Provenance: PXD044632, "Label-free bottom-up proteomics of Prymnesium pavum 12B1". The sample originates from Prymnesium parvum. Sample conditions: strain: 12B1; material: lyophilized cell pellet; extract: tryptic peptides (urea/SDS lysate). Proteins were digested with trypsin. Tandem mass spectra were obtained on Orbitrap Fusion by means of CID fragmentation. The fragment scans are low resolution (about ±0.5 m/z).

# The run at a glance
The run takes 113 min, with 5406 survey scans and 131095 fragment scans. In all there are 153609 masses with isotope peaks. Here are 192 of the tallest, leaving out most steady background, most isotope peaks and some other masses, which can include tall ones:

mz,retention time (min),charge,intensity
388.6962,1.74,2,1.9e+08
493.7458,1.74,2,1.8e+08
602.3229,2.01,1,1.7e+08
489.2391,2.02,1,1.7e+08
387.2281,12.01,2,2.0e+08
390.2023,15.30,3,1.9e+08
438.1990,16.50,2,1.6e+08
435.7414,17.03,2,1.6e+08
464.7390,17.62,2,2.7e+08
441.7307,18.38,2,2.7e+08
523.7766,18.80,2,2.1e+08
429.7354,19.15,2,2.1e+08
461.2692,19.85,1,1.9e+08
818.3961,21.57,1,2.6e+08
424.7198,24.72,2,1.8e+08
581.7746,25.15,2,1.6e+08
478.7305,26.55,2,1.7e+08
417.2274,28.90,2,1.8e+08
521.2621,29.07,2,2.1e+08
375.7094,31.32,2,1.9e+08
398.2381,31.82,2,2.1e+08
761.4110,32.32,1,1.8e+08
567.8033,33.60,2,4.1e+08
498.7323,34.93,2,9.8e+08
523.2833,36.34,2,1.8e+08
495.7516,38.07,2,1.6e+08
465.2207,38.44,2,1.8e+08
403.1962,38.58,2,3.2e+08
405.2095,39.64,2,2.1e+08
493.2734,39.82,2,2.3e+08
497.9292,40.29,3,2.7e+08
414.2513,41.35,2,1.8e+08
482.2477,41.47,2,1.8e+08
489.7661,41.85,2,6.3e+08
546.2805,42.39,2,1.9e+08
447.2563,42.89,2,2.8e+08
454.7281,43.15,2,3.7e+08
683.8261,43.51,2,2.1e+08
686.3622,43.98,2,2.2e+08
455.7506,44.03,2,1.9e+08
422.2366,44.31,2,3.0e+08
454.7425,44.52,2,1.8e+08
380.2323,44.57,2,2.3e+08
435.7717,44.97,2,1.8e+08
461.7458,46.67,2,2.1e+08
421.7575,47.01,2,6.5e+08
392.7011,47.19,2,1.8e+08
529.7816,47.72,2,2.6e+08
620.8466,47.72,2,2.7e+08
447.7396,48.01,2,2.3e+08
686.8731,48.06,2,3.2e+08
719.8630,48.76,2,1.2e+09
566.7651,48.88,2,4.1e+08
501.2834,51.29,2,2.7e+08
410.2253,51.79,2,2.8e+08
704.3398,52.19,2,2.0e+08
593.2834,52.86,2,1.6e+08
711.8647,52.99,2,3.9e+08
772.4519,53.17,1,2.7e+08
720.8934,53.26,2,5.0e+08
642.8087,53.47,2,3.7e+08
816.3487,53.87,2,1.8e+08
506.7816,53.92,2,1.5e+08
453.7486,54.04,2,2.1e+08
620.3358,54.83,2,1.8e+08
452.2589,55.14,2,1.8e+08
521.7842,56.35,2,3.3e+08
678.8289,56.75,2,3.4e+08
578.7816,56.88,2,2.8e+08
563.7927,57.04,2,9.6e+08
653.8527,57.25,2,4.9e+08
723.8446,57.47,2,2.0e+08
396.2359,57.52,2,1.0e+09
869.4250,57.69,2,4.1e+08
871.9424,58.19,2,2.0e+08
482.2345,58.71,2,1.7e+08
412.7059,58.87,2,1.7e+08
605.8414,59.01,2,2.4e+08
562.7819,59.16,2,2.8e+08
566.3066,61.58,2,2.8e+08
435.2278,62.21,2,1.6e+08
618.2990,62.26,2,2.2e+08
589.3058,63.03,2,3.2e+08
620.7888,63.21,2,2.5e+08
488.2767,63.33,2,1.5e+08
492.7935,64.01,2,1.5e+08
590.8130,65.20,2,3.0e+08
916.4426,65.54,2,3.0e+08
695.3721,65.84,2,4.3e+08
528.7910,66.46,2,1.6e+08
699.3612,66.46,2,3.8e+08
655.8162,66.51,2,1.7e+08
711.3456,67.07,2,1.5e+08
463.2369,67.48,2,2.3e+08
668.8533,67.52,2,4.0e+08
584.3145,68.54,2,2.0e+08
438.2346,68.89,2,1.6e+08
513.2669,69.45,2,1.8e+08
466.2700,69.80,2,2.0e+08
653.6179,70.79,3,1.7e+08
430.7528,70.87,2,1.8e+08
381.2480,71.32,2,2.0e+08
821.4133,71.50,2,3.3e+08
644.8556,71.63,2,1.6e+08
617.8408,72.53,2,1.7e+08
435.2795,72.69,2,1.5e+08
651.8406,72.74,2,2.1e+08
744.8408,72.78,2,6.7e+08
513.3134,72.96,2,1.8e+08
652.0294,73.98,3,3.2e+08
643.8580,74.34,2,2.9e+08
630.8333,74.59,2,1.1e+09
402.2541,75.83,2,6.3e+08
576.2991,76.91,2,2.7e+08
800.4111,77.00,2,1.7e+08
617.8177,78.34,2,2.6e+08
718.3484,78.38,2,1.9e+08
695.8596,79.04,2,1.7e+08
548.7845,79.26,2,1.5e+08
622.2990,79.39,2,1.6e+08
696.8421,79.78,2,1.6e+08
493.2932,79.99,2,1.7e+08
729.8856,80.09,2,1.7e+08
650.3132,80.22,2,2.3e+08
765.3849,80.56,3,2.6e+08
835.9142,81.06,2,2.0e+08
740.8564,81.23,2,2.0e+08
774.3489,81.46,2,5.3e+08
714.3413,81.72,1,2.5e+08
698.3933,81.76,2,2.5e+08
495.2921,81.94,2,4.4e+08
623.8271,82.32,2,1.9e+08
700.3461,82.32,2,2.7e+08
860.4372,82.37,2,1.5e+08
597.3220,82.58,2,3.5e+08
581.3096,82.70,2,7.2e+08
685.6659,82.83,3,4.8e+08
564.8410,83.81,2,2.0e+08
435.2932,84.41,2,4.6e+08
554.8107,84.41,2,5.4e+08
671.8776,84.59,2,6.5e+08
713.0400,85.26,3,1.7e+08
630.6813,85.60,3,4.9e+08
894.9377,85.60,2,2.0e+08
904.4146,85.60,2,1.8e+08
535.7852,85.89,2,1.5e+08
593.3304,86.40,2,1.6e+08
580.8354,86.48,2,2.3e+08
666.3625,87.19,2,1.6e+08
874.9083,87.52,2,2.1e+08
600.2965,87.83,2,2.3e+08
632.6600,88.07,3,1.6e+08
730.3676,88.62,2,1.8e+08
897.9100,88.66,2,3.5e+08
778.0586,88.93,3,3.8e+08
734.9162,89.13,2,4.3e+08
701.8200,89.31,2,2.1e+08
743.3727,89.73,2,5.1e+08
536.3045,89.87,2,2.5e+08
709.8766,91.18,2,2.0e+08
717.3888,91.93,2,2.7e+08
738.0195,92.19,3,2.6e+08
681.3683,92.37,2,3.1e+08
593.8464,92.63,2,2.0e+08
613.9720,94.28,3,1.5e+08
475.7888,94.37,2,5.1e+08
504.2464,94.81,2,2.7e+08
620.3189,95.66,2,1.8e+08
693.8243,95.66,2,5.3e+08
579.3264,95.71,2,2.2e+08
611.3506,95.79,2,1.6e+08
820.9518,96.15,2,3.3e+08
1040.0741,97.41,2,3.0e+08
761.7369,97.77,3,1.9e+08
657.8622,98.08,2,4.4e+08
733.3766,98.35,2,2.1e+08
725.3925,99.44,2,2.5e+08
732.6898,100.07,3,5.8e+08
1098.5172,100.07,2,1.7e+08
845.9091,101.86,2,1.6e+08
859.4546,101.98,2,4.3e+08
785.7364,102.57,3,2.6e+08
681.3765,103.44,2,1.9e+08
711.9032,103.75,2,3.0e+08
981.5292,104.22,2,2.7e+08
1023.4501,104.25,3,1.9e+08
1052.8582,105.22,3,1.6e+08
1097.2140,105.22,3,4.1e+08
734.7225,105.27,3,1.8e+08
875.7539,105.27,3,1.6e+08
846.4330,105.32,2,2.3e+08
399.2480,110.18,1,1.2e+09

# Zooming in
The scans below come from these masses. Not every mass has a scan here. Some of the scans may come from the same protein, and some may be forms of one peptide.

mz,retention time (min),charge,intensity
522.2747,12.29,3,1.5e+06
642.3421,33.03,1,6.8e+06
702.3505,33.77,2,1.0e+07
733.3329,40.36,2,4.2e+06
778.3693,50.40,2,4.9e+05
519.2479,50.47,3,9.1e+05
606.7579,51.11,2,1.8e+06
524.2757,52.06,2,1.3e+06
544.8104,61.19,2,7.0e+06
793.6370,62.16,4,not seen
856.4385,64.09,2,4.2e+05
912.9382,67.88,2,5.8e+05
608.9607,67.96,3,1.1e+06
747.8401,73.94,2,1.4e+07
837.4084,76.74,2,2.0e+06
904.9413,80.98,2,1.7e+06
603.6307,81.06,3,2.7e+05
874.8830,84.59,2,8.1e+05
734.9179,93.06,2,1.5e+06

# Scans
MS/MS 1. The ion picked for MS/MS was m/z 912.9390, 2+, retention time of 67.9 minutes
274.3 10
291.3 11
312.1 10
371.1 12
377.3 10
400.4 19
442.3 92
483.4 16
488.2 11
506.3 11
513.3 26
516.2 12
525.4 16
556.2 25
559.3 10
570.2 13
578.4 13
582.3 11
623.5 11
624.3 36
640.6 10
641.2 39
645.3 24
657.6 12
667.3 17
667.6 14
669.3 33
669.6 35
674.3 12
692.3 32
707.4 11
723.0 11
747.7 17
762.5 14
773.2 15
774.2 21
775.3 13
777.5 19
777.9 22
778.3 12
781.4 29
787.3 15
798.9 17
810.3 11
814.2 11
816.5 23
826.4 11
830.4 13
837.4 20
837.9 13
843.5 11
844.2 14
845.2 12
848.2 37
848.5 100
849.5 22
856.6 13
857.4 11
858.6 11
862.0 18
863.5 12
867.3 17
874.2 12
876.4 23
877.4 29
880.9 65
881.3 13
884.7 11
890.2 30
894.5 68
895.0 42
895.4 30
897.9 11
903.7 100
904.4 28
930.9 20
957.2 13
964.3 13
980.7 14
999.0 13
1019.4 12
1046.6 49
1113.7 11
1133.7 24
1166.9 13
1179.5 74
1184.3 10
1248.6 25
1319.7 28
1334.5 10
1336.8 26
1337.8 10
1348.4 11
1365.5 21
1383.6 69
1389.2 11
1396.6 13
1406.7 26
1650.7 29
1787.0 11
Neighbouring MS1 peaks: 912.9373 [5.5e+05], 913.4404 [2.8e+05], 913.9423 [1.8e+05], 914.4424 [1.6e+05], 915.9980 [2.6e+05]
Peak annotations: y2 at 274.3 | y4 at 442.3 | y6 at 669.6 | y7 at 816.5 | y9 at 1046.6 | y10 at 1133.7 | y11 at 1248.6 | y12 at 1319.7 | y13 at 1406.7 | y16^2+ at 856.6 | b5 at 506.3 | b7 at 692.3 | b13 at 1383.6 | b16 at 1650.7 | b5-H2O at 488.2 | b6-H2O at 559.3 | b7-H2O at 674.3 | prec-H2O^2+ at 903.7
Match: LYAASADSTEM[Oxidation]NLPAVR 0.99
Source protein: Dolichyl-diphosphooligosaccharide--protein glycosyltransferase subunit 1 (AB1Y20_012009, A0AB34IQ38)

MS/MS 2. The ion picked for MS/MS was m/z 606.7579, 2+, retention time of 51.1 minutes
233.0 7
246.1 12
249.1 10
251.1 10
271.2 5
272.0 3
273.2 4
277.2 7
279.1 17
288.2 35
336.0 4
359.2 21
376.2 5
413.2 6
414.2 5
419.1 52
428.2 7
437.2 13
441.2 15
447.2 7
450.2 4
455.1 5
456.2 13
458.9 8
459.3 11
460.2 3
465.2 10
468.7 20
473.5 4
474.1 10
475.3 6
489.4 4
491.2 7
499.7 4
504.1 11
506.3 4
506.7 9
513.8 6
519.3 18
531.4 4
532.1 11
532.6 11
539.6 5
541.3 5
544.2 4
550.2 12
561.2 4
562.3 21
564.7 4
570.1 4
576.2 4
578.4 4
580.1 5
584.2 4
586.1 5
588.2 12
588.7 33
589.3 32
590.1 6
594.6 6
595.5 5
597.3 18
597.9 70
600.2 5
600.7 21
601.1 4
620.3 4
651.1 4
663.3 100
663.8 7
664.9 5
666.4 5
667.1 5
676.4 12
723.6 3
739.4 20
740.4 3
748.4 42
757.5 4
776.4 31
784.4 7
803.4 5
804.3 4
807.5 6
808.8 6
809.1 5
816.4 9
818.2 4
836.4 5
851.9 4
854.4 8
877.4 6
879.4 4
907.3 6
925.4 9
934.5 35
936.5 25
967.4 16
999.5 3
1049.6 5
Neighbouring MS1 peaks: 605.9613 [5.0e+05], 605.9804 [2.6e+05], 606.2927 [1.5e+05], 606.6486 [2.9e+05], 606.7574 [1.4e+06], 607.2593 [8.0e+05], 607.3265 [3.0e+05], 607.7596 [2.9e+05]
Peak annotations: y2 at 246.1 | y4 at 475.3 | y5 at 562.3 | y6 at 748.4 | y7 at 877.4 | y8 at 934.5 | b2 at 279.1 | b3 at 336.0 | b4 at 465.2 | b8 at 967.4 | y5-H2O at 544.2 | b4-H2O at 447.2 | a2 at 251.1 | a4 at 437.2 | prec-H2O^2+ at 597.9
Match: YDGEWSNDVK 0.99
Source protein: Uncharacterized protein (AB1Y20_017240, A0AB34ICK9)

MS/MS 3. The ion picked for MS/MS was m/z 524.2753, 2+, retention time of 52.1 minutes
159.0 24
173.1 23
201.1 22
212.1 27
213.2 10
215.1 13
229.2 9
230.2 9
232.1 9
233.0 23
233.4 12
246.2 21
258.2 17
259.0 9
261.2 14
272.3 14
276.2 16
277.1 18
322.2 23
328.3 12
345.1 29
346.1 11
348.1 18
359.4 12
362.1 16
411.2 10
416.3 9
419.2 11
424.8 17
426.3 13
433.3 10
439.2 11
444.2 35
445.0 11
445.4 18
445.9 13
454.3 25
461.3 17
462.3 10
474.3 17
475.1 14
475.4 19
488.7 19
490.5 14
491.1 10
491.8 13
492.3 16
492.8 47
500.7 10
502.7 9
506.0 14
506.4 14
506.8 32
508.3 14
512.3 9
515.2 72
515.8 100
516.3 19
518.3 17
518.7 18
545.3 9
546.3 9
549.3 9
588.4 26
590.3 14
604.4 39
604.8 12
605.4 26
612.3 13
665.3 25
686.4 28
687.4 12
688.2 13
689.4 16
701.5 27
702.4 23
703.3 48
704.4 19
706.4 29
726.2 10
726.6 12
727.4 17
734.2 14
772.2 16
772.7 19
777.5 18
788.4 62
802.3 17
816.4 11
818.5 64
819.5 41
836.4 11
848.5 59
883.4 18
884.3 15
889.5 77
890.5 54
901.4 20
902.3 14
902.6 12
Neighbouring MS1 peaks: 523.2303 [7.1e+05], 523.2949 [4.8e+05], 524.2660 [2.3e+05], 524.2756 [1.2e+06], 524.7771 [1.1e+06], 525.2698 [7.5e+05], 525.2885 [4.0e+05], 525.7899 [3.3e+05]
Peak annotations: y2 at 246.2 | y5 at 604.4 | y6 at 703.3 | y7 at 818.5 | y8 at 889.5 | b3 at 230.2 | b4 at 345.1 | b5 at 444.2 | b7 at 689.4 | b8 at 802.3 | b9 at 901.4 | b3-H2O at 212.1 | prec-H2O^2+ at 515.2 | b5 isotope at 445.0 | y6 isotope at 704.4 | y7 isotope at 819.5 | y8 isotope at 890.5 | b9 isotope at 902.3
Match: ASADVNMIVK 0.99
Source protein: Transcriptional regulatory protein (AB1Y20_017623, A0AB34JL21)

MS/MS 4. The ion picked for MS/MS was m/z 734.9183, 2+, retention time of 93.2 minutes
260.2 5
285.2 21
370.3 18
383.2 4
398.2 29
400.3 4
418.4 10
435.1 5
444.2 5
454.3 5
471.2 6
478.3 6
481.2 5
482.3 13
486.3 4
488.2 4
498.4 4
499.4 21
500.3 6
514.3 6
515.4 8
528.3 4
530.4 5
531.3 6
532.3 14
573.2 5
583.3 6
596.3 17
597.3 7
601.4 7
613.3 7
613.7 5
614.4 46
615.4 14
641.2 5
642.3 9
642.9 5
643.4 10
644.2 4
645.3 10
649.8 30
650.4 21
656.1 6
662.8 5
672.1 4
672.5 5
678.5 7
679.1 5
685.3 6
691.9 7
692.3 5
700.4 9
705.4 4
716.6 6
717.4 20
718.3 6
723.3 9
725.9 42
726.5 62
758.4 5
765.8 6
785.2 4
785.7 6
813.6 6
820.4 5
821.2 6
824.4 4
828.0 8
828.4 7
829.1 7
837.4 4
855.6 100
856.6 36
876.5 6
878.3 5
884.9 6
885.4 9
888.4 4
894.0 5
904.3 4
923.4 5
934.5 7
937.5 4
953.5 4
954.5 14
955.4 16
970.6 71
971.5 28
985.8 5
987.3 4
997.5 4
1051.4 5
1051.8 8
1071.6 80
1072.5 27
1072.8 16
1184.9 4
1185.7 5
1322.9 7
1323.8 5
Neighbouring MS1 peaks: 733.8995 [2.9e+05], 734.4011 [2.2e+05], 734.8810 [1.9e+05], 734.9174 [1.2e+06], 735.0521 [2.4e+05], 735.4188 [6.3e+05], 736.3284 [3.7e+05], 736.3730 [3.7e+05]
Peak annotations: y2 at 260.2 | y4 at 418.4 | y5 at 532.3 | y6 at 645.3 | y7 at 758.4 | y8 at 855.6 | y9 at 970.6 | y10 at 1071.6 | y12^2+ at 649.8 | b3 at 285.2 | b4 at 398.2 | b5 at 499.4 | b6 at 614.4 | b8 at 824.4 | y4-H2O at 400.3 | y5-H2O at 514.3 | y5-NH3 at 515.4 | b5-NH3 at 482.3 | b6-H2O at 596.3 | a4 at 370.3 | a5 at 471.2 | prec-H2O^2+ at 725.9 | b5 isotope at 500.3 | b6 isotope at 615.4 | y8 isotope at 856.6 | y9 isotope at 971.5 | y10 isotope at 1072.5
Match: AVNLTDPILNSALK 0.99
Source protein: Dolichyl-diphosphooligosaccharide--protein glycosyltransferase subunit 1 (AB1Y20_012009, A0AB34IQ38)

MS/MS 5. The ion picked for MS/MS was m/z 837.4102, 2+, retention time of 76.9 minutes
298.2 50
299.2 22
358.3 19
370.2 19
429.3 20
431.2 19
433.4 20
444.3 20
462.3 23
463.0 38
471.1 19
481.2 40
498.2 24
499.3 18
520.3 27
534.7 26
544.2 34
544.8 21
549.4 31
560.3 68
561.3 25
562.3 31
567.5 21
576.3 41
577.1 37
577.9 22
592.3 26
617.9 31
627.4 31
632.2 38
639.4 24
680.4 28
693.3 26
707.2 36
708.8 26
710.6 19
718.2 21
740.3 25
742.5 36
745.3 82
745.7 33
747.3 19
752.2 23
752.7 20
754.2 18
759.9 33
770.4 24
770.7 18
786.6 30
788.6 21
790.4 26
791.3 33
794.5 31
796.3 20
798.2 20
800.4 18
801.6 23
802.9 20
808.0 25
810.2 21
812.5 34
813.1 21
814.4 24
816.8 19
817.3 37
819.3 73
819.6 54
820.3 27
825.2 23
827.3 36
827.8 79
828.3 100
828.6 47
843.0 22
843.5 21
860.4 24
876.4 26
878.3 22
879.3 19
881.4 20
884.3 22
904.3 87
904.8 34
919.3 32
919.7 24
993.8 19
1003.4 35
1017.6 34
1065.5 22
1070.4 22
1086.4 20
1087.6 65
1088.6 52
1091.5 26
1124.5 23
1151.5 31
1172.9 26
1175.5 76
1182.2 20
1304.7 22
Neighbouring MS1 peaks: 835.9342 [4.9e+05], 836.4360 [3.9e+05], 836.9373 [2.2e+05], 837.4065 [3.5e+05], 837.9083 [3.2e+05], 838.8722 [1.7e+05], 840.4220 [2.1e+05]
Peak annotations: y9 at 790.4 | y11 at 904.3 | y12 at 1017.6 | y14 at 1175.5 | b8 at 770.4 | b9 at 827.3 | b10 at 884.3 | b5-H2O at 481.2 | b7-H2O at 639.4 | b8-H2O or y17^2+ at 752.2 | prec-H2O^2+ at 828.3
Match: GIQTVASLGGDGGGGGGWK 0.99
Source protein: Dolichyl-diphosphooligosaccharide--protein glycosyltransferase subunit 1 (AB1Y20_012009, A0AB34IQ38)

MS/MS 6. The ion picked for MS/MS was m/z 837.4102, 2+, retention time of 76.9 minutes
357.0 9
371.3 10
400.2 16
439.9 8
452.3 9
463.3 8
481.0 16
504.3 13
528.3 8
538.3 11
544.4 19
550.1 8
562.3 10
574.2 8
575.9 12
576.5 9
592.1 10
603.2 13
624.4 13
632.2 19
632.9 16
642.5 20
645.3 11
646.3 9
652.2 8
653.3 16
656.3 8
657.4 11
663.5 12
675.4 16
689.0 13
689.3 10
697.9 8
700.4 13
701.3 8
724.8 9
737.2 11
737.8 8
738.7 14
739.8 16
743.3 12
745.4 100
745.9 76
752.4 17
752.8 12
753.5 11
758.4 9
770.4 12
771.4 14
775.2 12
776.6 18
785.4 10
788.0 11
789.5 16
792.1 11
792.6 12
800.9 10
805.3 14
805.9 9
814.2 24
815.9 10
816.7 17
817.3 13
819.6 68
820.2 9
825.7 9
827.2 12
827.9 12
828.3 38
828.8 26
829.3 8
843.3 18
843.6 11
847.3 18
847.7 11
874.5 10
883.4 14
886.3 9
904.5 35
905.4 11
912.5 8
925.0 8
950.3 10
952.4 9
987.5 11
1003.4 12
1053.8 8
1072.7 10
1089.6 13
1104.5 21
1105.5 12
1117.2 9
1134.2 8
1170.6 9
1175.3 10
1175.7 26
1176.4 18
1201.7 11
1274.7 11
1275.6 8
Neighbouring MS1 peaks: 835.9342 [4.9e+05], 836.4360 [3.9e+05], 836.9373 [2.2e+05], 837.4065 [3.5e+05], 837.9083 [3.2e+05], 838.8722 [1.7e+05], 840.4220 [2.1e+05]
Same precursor as scan 5 and at about the same time. The peaks in common include scan 5's b8, y11 and y14.
Peak annotations: y5 at 504.3 | y8 at 675.4 | y10 at 847.3 | y11 at 904.5 | y13 at 1104.5 | y14 at 1175.7 | y15 at 1274.7 | b4 at 400.2 | b7 at 657.4 | b8 at 770.4 | b14 at 1170.6 | b8-H2O or y17^2+ at 752.4 | prec-H2O^2+ at 828.3 | y11 isotope at 905.4 | y13 isotope at 1105.5 | y15 isotope at 1275.6
Match: GIQTVASLGGDGGGGGGWK 0.99
Source protein: Dolichyl-diphosphooligosaccharide--protein glycosyltransferase subunit 1 (AB1Y20_012009, A0AB34IQ38)

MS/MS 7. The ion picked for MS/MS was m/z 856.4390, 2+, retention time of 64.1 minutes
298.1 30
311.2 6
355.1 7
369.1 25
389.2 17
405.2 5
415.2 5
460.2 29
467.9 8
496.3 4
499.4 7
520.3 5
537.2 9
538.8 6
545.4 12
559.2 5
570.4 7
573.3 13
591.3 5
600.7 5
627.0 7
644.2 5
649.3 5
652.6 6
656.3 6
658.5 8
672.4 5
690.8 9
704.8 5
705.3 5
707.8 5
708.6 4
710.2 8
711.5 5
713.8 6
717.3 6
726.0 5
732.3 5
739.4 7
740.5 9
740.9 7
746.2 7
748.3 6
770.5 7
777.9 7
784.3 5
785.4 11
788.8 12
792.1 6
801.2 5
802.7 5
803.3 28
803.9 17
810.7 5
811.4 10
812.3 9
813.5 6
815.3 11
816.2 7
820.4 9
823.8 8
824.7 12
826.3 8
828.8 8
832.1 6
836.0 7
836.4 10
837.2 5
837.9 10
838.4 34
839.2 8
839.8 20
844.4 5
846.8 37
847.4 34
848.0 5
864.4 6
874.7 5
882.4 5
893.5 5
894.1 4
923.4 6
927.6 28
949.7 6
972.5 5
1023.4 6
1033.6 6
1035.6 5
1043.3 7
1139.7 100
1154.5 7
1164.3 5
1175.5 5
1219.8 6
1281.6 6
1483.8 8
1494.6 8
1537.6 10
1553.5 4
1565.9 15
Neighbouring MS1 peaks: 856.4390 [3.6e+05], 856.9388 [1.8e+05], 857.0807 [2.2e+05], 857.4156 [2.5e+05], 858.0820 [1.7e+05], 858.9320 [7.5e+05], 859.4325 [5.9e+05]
Peak annotations: y10 at 927.6 | y12 at 1139.7 | y15 at 1483.8 | b3 at 389.2 | b4 at 460.2 | b5 at 573.3 | b11 at 1154.5 | b15 at 1494.6 | b8-H2O at 838.4 | a5 at 545.4 | b7 or y8 at 785.4 | b16 or y16-NH3 at 1565.9 | prec-H2O^2+ at 847.4
Match: [Acetyl]-SVC[Carbamidomethyl]ALPDAAARPTAAAK 0.99
Source protein: Uncharacterized protein (AB1Y20_005719, A0AB34J0E3)

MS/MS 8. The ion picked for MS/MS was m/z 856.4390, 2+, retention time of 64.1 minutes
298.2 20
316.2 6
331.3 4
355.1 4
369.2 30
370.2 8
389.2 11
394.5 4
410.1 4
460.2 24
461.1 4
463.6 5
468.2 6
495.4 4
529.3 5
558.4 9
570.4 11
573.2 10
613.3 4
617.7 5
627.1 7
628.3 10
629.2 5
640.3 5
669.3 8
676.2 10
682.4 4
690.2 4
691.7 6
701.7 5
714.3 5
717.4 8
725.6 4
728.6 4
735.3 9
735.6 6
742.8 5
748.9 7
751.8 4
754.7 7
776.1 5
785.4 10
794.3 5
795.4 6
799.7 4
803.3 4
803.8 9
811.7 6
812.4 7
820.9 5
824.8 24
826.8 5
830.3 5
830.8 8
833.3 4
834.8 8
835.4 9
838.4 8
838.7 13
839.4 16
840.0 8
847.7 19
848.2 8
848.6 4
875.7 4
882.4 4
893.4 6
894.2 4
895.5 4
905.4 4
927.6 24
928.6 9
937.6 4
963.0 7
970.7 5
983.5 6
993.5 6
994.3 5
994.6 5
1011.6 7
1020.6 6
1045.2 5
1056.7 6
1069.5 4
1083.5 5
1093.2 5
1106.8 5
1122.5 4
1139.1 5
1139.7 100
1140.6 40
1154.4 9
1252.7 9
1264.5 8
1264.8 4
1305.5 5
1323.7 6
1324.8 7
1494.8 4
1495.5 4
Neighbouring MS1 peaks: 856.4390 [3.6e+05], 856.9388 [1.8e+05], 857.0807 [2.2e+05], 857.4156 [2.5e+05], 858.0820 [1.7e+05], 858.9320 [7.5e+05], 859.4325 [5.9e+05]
Same precursor as scan 7 and at about the same time. Recurring here: scan 7's b3, b4, b5, b11, b15 and y12.
Peak annotations: y6 at 558.4 | y7 at 714.3 | y12 at 1139.7 | y12^2+ at 570.4 | y13 at 1252.7 | y14 at 1323.7 | b3 at 389.2 | b4 at 460.2 | b5 at 573.2 | b11 at 1154.4 | b15 at 1494.8 | b8-H2O at 838.4 | b7 or y8 at 785.4 | y10 or b9 at 927.6 | prec-H2O^2+ at 847.7 | y12 isotope at 1140.6
Match: [Acetyl]-SVC[Carbamidomethyl]ALPDAAARPTAAAK 0.99
Source protein: Uncharacterized protein (AB1Y20_005719, A0AB34J0E3)

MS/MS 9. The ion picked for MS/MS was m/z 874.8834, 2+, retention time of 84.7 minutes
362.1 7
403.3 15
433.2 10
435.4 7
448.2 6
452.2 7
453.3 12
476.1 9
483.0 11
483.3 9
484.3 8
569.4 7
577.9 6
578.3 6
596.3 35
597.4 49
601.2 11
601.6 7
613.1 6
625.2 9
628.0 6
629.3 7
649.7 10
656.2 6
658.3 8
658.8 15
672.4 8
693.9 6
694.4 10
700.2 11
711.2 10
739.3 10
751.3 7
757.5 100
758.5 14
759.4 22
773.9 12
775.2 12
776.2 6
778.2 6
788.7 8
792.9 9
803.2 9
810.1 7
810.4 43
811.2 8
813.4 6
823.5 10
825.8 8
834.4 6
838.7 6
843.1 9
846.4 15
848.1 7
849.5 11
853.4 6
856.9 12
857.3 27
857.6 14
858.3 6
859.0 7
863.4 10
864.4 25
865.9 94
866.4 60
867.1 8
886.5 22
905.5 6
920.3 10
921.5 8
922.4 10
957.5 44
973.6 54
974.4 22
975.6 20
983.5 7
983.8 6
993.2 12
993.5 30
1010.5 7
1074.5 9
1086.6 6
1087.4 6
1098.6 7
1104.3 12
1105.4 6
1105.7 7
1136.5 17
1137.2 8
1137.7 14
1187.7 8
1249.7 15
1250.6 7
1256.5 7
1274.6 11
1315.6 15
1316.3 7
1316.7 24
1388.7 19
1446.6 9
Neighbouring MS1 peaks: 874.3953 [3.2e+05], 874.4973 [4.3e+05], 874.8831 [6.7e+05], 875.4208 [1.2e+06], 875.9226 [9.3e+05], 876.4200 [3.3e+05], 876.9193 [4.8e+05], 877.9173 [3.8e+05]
Peak annotations: y3 at 453.3 | y5 at 625.2 | y6 at 739.3 | y7 at 810.4 | y8 at 973.6 | y9 at 1136.5 | y10 at 1249.7 | y14^2+ at 811.2 | b9 at 1010.5 | y3-H2O at 435.4 | b5-NH3 at 483.3 | b6-NH3 at 596.3 | b7-NH3 at 759.4 | b8-NH3 at 922.4 | b9-NH3 at 993.5 | prec-H2O^2+ at 865.9 | y8 isotope at 974.4 | y10 isotope at 1250.6
Match: QGQGELYYANGDMFR 0.99
Source protein: Uncharacterized protein (AB1Y20_017240, A0AB34ICK9)

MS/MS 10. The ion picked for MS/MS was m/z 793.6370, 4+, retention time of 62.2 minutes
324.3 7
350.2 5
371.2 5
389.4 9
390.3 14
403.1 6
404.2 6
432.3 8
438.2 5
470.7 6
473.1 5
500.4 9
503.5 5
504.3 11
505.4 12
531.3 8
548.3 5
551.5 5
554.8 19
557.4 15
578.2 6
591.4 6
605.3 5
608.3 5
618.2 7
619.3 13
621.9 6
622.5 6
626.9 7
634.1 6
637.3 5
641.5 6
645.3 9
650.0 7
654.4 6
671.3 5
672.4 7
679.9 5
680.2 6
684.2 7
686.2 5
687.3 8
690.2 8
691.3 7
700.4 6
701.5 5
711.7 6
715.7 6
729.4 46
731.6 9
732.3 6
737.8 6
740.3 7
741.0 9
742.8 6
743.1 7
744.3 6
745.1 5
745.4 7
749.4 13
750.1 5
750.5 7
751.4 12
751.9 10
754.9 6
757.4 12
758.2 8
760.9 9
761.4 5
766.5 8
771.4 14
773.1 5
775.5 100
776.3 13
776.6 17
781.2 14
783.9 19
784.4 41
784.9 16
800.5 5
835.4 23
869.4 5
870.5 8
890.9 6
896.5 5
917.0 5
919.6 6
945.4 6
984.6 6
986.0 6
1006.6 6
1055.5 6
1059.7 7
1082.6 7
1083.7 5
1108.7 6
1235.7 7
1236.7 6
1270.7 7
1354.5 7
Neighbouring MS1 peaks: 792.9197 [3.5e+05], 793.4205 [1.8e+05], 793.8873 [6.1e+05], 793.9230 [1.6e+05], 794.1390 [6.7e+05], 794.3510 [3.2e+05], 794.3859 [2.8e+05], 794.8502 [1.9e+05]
Peak annotations: y10^2+ at 500.4 | y16^2+ at 751.4 | y18^2+ at 835.4 | y18^3+ at 557.4 | y23^3+ at 729.4
Match: QEESRIEDITDGEPAGASSAEPPKPPPPAAK 0.90
Source protein: Nuclear migration protein nudC (AB1Y20_006413, A0AB34J353)

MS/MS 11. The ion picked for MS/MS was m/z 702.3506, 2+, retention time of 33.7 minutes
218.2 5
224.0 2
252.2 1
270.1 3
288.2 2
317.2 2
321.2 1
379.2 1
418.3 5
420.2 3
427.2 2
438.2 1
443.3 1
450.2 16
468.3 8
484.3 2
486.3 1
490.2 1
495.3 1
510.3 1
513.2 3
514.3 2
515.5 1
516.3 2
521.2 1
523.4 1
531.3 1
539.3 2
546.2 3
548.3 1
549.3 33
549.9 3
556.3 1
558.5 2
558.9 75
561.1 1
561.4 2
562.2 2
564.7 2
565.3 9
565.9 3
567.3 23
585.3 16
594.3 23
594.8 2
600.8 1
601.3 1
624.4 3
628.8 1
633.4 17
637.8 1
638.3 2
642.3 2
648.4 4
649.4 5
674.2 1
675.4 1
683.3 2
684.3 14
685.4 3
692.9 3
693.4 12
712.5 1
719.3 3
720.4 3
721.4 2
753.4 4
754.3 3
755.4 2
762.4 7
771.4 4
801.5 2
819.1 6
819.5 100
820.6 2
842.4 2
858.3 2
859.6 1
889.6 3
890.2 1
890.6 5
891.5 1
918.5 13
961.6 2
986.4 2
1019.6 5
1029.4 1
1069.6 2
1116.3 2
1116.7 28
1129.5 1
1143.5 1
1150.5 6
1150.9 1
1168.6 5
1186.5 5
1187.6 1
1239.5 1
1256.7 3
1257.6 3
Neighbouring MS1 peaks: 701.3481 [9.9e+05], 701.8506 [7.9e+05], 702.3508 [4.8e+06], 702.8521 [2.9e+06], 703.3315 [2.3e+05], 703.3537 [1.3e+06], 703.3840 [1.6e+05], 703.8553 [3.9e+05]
Peak annotations: y2 at 218.2 | y4 at 418.3 | y6 at 633.4 | y7 at 762.4 | y8 at 819.5 | y9 at 918.5 | y10 at 1019.6 | y11 at 1116.7 | y11^2+ at 558.9 | y12^2+ at 594.3 | b3 at 288.2 | b6 at 585.3 | b7 at 642.3 | b8 at 771.4 | b12 at 1186.5 | y8-H2O at 801.5 | y13-H2O at 1256.7 | b3-H2O at 270.1 | b5-H2O at 468.3 | b6-H2O at 567.3 | b7-H2O at 624.4 | b8-H2O at 753.4 | b11-H2O at 1069.6 | b12-H2O at 1168.6 | prec-H2O^2+ at 693.4 | y8 isotope at 820.6 | b12 isotope at 1187.6
Match: ESAPTVGESQTVAK 0.99
Source protein: ABM domain-containing protein (AB1Y20_016256, A0AB34IFF6)

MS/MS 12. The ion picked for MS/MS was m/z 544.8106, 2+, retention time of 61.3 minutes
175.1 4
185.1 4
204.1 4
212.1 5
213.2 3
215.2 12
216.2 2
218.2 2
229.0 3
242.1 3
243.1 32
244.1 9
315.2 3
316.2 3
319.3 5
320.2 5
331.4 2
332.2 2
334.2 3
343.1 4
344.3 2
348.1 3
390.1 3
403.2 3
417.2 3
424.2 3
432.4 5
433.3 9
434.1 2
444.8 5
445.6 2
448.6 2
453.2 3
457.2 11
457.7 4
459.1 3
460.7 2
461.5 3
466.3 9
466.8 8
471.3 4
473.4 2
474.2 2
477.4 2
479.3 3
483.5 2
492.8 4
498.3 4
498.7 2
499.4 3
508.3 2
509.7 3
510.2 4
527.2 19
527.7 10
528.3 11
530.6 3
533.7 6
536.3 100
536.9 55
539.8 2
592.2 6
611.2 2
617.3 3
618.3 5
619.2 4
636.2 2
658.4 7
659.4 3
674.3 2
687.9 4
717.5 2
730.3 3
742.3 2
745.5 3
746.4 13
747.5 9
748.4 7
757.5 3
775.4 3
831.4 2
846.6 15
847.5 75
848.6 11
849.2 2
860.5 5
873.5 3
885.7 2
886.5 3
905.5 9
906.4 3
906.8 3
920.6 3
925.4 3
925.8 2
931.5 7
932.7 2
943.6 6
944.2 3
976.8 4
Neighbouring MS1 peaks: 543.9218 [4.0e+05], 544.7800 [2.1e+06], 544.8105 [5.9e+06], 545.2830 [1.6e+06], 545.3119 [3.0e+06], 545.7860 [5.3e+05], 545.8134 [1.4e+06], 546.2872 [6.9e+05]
Peak annotations: nothing assigned
Match: no confident match

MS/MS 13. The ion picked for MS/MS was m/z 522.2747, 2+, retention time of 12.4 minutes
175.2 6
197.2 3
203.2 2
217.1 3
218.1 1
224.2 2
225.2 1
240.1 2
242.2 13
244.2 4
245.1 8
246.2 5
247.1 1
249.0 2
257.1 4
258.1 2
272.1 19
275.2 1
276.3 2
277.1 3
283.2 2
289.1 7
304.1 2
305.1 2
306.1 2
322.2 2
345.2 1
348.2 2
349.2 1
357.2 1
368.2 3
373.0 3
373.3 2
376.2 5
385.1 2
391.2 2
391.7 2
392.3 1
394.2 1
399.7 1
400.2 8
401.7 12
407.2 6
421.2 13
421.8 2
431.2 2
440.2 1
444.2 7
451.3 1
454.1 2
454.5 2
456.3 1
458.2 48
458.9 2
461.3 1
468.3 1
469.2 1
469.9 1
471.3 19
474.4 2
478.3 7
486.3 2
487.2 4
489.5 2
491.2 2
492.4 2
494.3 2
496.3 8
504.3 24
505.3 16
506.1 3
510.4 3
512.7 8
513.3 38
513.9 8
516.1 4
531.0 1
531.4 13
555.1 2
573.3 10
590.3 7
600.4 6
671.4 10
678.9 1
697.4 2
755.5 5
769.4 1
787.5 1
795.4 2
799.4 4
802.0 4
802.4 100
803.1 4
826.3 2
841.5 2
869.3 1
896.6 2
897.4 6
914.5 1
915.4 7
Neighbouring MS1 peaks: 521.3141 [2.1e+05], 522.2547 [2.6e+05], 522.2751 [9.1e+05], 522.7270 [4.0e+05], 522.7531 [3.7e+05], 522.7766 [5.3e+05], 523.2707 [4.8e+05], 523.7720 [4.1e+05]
Peak annotations: nothing assigned
Match: no reliable match

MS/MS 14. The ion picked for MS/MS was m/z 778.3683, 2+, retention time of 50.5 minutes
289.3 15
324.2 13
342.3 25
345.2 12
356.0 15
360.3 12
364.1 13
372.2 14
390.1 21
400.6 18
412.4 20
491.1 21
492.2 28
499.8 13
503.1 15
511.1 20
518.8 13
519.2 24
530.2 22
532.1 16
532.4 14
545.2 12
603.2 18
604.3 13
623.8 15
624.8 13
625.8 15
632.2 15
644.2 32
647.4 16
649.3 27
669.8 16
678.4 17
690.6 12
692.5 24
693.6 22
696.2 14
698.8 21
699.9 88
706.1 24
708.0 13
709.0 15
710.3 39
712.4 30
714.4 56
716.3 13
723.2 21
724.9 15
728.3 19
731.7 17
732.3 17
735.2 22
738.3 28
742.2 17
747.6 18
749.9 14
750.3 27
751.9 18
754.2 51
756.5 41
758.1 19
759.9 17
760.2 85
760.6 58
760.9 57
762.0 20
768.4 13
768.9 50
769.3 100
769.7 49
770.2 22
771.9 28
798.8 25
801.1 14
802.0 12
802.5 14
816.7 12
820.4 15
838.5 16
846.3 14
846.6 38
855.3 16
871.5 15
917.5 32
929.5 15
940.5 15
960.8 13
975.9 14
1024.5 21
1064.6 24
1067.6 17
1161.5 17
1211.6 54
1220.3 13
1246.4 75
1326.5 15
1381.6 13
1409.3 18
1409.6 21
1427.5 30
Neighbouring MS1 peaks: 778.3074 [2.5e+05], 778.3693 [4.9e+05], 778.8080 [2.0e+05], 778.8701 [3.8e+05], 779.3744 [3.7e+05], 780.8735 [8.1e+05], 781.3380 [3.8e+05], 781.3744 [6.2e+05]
Peak annotations: y3 at 289.3 | y5 at 532.1 | y6 at 647.4 | y9 at 846.6 | y10 at 917.5 | y11 at 1064.6 | y12 at 1211.6 | y13 at 1326.5 | y14 at 1427.5 | y14^2+ at 714.4 | b3 at 345.2 | b4 at 492.2 | b6 at 710.3 | b8 at 838.5 | b10 at 1024.5 | b14 at 1409.6 | b6-H2O at 692.5 | b8-H2O at 820.4 | prec-H2O^2+ at 769.3
Match: KTDFFAGAADENAAK 0.99
Source protein: Nuclear migration protein nudC (AB1Y20_006413, A0AB34J353)

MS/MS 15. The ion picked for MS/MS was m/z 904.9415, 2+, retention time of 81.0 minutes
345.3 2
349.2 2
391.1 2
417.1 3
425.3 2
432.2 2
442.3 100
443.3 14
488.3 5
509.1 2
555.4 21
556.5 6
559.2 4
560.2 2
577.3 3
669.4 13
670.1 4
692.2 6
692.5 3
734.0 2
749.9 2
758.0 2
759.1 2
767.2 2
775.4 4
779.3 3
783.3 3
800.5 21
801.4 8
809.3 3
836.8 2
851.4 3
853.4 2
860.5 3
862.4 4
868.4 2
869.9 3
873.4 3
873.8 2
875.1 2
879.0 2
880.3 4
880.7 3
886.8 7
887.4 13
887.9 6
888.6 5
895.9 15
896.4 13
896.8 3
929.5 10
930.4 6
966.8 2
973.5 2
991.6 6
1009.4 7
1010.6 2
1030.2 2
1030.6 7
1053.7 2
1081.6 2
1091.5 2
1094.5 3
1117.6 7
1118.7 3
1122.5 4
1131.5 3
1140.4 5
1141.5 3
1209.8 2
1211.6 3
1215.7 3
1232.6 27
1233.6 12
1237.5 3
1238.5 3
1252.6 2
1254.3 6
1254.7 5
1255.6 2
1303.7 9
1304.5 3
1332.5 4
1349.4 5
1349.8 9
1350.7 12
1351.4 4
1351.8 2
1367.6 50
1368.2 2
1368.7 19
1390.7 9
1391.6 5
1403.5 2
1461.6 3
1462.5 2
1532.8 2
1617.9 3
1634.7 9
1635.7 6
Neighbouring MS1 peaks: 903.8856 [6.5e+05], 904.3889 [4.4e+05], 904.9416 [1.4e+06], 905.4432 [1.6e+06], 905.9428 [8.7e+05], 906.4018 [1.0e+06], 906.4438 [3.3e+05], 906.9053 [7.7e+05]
Relative to scan 1, the neutral mass is about 15.99 Da lighter. The peaks in common include scan 1's y4 and y6. Moved by the same mass: that scan's b13 to 1367.6, b16 to 1634.7, y7 to 800.5, y9 to 1030.6, y10 to 1117.6.
Peak annotations: y3 at 345.3 | y4 at 442.3 | y5 at 555.4 | y6 at 669.4 | y7 at 800.5 | y8 at 929.5 | y9 at 1030.6 | y10 at 1117.6 | y11 at 1232.6 | y12 at 1303.7 | y13 at 1390.7 | y14 at 1461.6 | y15 at 1532.8 | b6 at 577.3 | b9 at 880.3 | b10 at 1009.4 | b11 at 1140.4 | b12 at 1254.7 | b13 at 1367.6 | b16 at 1634.7 | y4-NH3 at 425.3 | b5-H2O at 488.3 | b9-H2O at 862.4 | b11-H2O at 1122.5 | b12-NH3 at 1237.5 | b13-H2O at 1349.8 | b13-NH3 at 1350.7 | prec-H2O^2+ at 895.9 | y4 isotope at 443.3 | y5 isotope at 556.5 | y7 isotope at 801.4 | y8 isotope at 930.4 | y10 isotope at 1118.7 | b11 isotope at 1141.5 | y11 isotope at 1233.6 | b12 isotope at 1255.6 | y12 isotope at 1304.5 | y13 isotope at 1391.6 | y14 isotope at 1462.5 | b16 isotope at 1635.7
Match: LYAASADSTEMNLPAVR 0.99
Source protein: Dolichyl-diphosphooligosaccharide--protein glycosyltransferase subunit 1 (AB1Y20_012009, A0AB34IQ38)

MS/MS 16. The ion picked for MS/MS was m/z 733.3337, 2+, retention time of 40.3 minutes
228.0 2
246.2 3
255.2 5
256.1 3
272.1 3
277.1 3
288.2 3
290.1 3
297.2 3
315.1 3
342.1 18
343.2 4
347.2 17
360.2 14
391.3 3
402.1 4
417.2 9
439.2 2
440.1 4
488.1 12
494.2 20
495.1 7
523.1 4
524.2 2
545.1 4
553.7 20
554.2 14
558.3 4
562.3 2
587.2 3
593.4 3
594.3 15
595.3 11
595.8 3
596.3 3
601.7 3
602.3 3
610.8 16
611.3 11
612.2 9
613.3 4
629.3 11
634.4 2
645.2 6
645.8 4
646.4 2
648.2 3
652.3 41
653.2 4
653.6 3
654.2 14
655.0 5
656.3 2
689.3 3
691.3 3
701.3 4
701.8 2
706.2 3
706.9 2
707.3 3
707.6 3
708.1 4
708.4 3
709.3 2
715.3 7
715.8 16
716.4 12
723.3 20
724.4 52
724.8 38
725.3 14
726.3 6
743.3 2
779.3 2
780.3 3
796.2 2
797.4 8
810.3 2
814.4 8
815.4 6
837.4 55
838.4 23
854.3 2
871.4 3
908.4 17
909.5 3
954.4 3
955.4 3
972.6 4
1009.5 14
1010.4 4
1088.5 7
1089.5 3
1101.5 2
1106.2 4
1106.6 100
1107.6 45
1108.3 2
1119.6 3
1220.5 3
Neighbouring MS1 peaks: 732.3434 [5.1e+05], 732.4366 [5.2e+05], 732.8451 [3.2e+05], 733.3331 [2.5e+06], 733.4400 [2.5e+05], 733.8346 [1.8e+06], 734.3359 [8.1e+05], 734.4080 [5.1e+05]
Peak annotations: y2 at 290.1 | y3 at 347.2 | y4 at 494.2 | y5 at 595.3 | y6 at 652.3 | y7 at 723.3 | y8 at 837.4 | y9 at 908.4 | y10 at 1009.5 | y11 at 1106.6 | y11^2+ at 553.7 | y12 at 1220.5 | y12^2+ at 610.8 | y13^2+ at 654.2 | b3 at 246.2 | b4 at 360.2 | b6 at 558.3 | b7 at 629.3 | b8 at 743.3 | b9 at 814.4 | b10 at 871.4 | b11 at 972.6 | b12 at 1119.6 | y2-H2O at 272.1 | y6-H2O at 634.4 | b4-H2O at 342.1 | b5-H2O at 439.2 | b5-NH3 at 440.1 | b7-H2O at 611.3 | b9-NH3 at 797.4 | b10-NH3 at 854.3 | b11-H2O at 954.4 | b11-NH3 at 955.4 | b12-H2O at 1101.5 | a8 at 715.3 | prec-H2O^2+ at 724.4 | y4 isotope at 495.1 | y6 isotope at 653.2 | y8 isotope at 838.4 | y9 isotope at 909.5 | y10 isotope at 1010.4 | y11 isotope at 1107.6
Match: SASNPTANAGTFGDR 0.99
Source protein: Dolichyl-diphosphooligosaccharide--protein glycosyltransferase subunit 1 (AB1Y20_012009, A0AB34IQ38)

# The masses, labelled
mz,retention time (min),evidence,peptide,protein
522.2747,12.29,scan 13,unknown,-
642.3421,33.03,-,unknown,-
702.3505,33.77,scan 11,ESAPTVGESQTVAK,ABM domain-containing protein (A0AB34IFF6)
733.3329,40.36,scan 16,SASNPTANAGTFGDR,Dolichyl-diphosphooligosaccharide--protein glycosyltransferase subunit 1 (A0AB34IQ38)
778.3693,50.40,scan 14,KTDFFAGAADENAAK,Nuclear migration protein nudC (A0AB34J353)
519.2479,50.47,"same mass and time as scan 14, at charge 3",KTDFFAGAADENAAK,Nuclear migration protein nudC (A0AB34J353)
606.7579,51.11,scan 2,YDGEWSNDVK,Uncharacterized protein (A0AB34ICK9)
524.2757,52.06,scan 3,ASADVNMIVK,Transcriptional regulatory protein (A0AB34JL21)
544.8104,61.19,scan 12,unknown,-
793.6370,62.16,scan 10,QEESRIEDITDGEPAGASSAEPPKPPPPAAK,Nuclear migration protein nudC (A0AB34J353)
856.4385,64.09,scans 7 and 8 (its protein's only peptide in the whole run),[Acetyl]-SVC[Carbamidomethyl]ALPDAAARPTAAAK,Uncharacterized protein (A0AB34J0E3) (rests on one peptide)
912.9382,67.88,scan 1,LYAASADSTEM[Oxidation]NLPAVR,Dolichyl-diphosphooligosaccharide--protein glycosyltransferase subunit 1 (A0AB34IQ38)
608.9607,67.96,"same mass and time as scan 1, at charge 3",LYAASADSTEM[Oxidation]NLPAVR,Dolichyl-diphosphooligosaccharide--protein glycosyltransferase subunit 1 (A0AB34IQ38)
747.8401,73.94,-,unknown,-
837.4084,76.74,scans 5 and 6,GIQTVASLGGDGGGGGGWK,Dolichyl-diphosphooligosaccharide--protein glycosyltransferase subunit 1 (A0AB34IQ38)
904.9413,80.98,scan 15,LYAASADSTEMNLPAVR,Dolichyl-diphosphooligosaccharide--protein glycosyltransferase subunit 1 (A0AB34IQ38)
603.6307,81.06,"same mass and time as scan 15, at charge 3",LYAASADSTEMNLPAVR,Dolichyl-diphosphooligosaccharide--protein glycosyltransferase subunit 1 (A0AB34IQ38)
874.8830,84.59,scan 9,QGQGELYYANGDMFR,Uncharacterized protein (A0AB34ICK9)
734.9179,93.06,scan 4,AVNLTDPILNSALK,Dolichyl-diphosphooligosaccharide--protein glycosyltransferase subunit 1 (A0AB34IQ38)

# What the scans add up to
- Scans 1, 4, 5, 6, 15 and 16: 4 peptides of Dolichyl-diphosphooligosaccharide--protein glycosyltransferase subunit 1 (AB1Y20_012009, A0AB34IQ38). These scans cover residues 21-34, 168-186, 201-217 and 369-383 of its 398 residues.
- Scans 2 and 9: 2 peptides of Uncharacterized protein (AB1Y20_017240, A0AB34ICK9). These scans cover residues 192-201 and 248-262 of its 358 residues.
- Scans 10 and 14: 2 peptides of Nuclear migration protein nudC (AB1Y20_006413, A0AB34J353). These scans cover residues 34-48 and 97-127 of its 315 residues.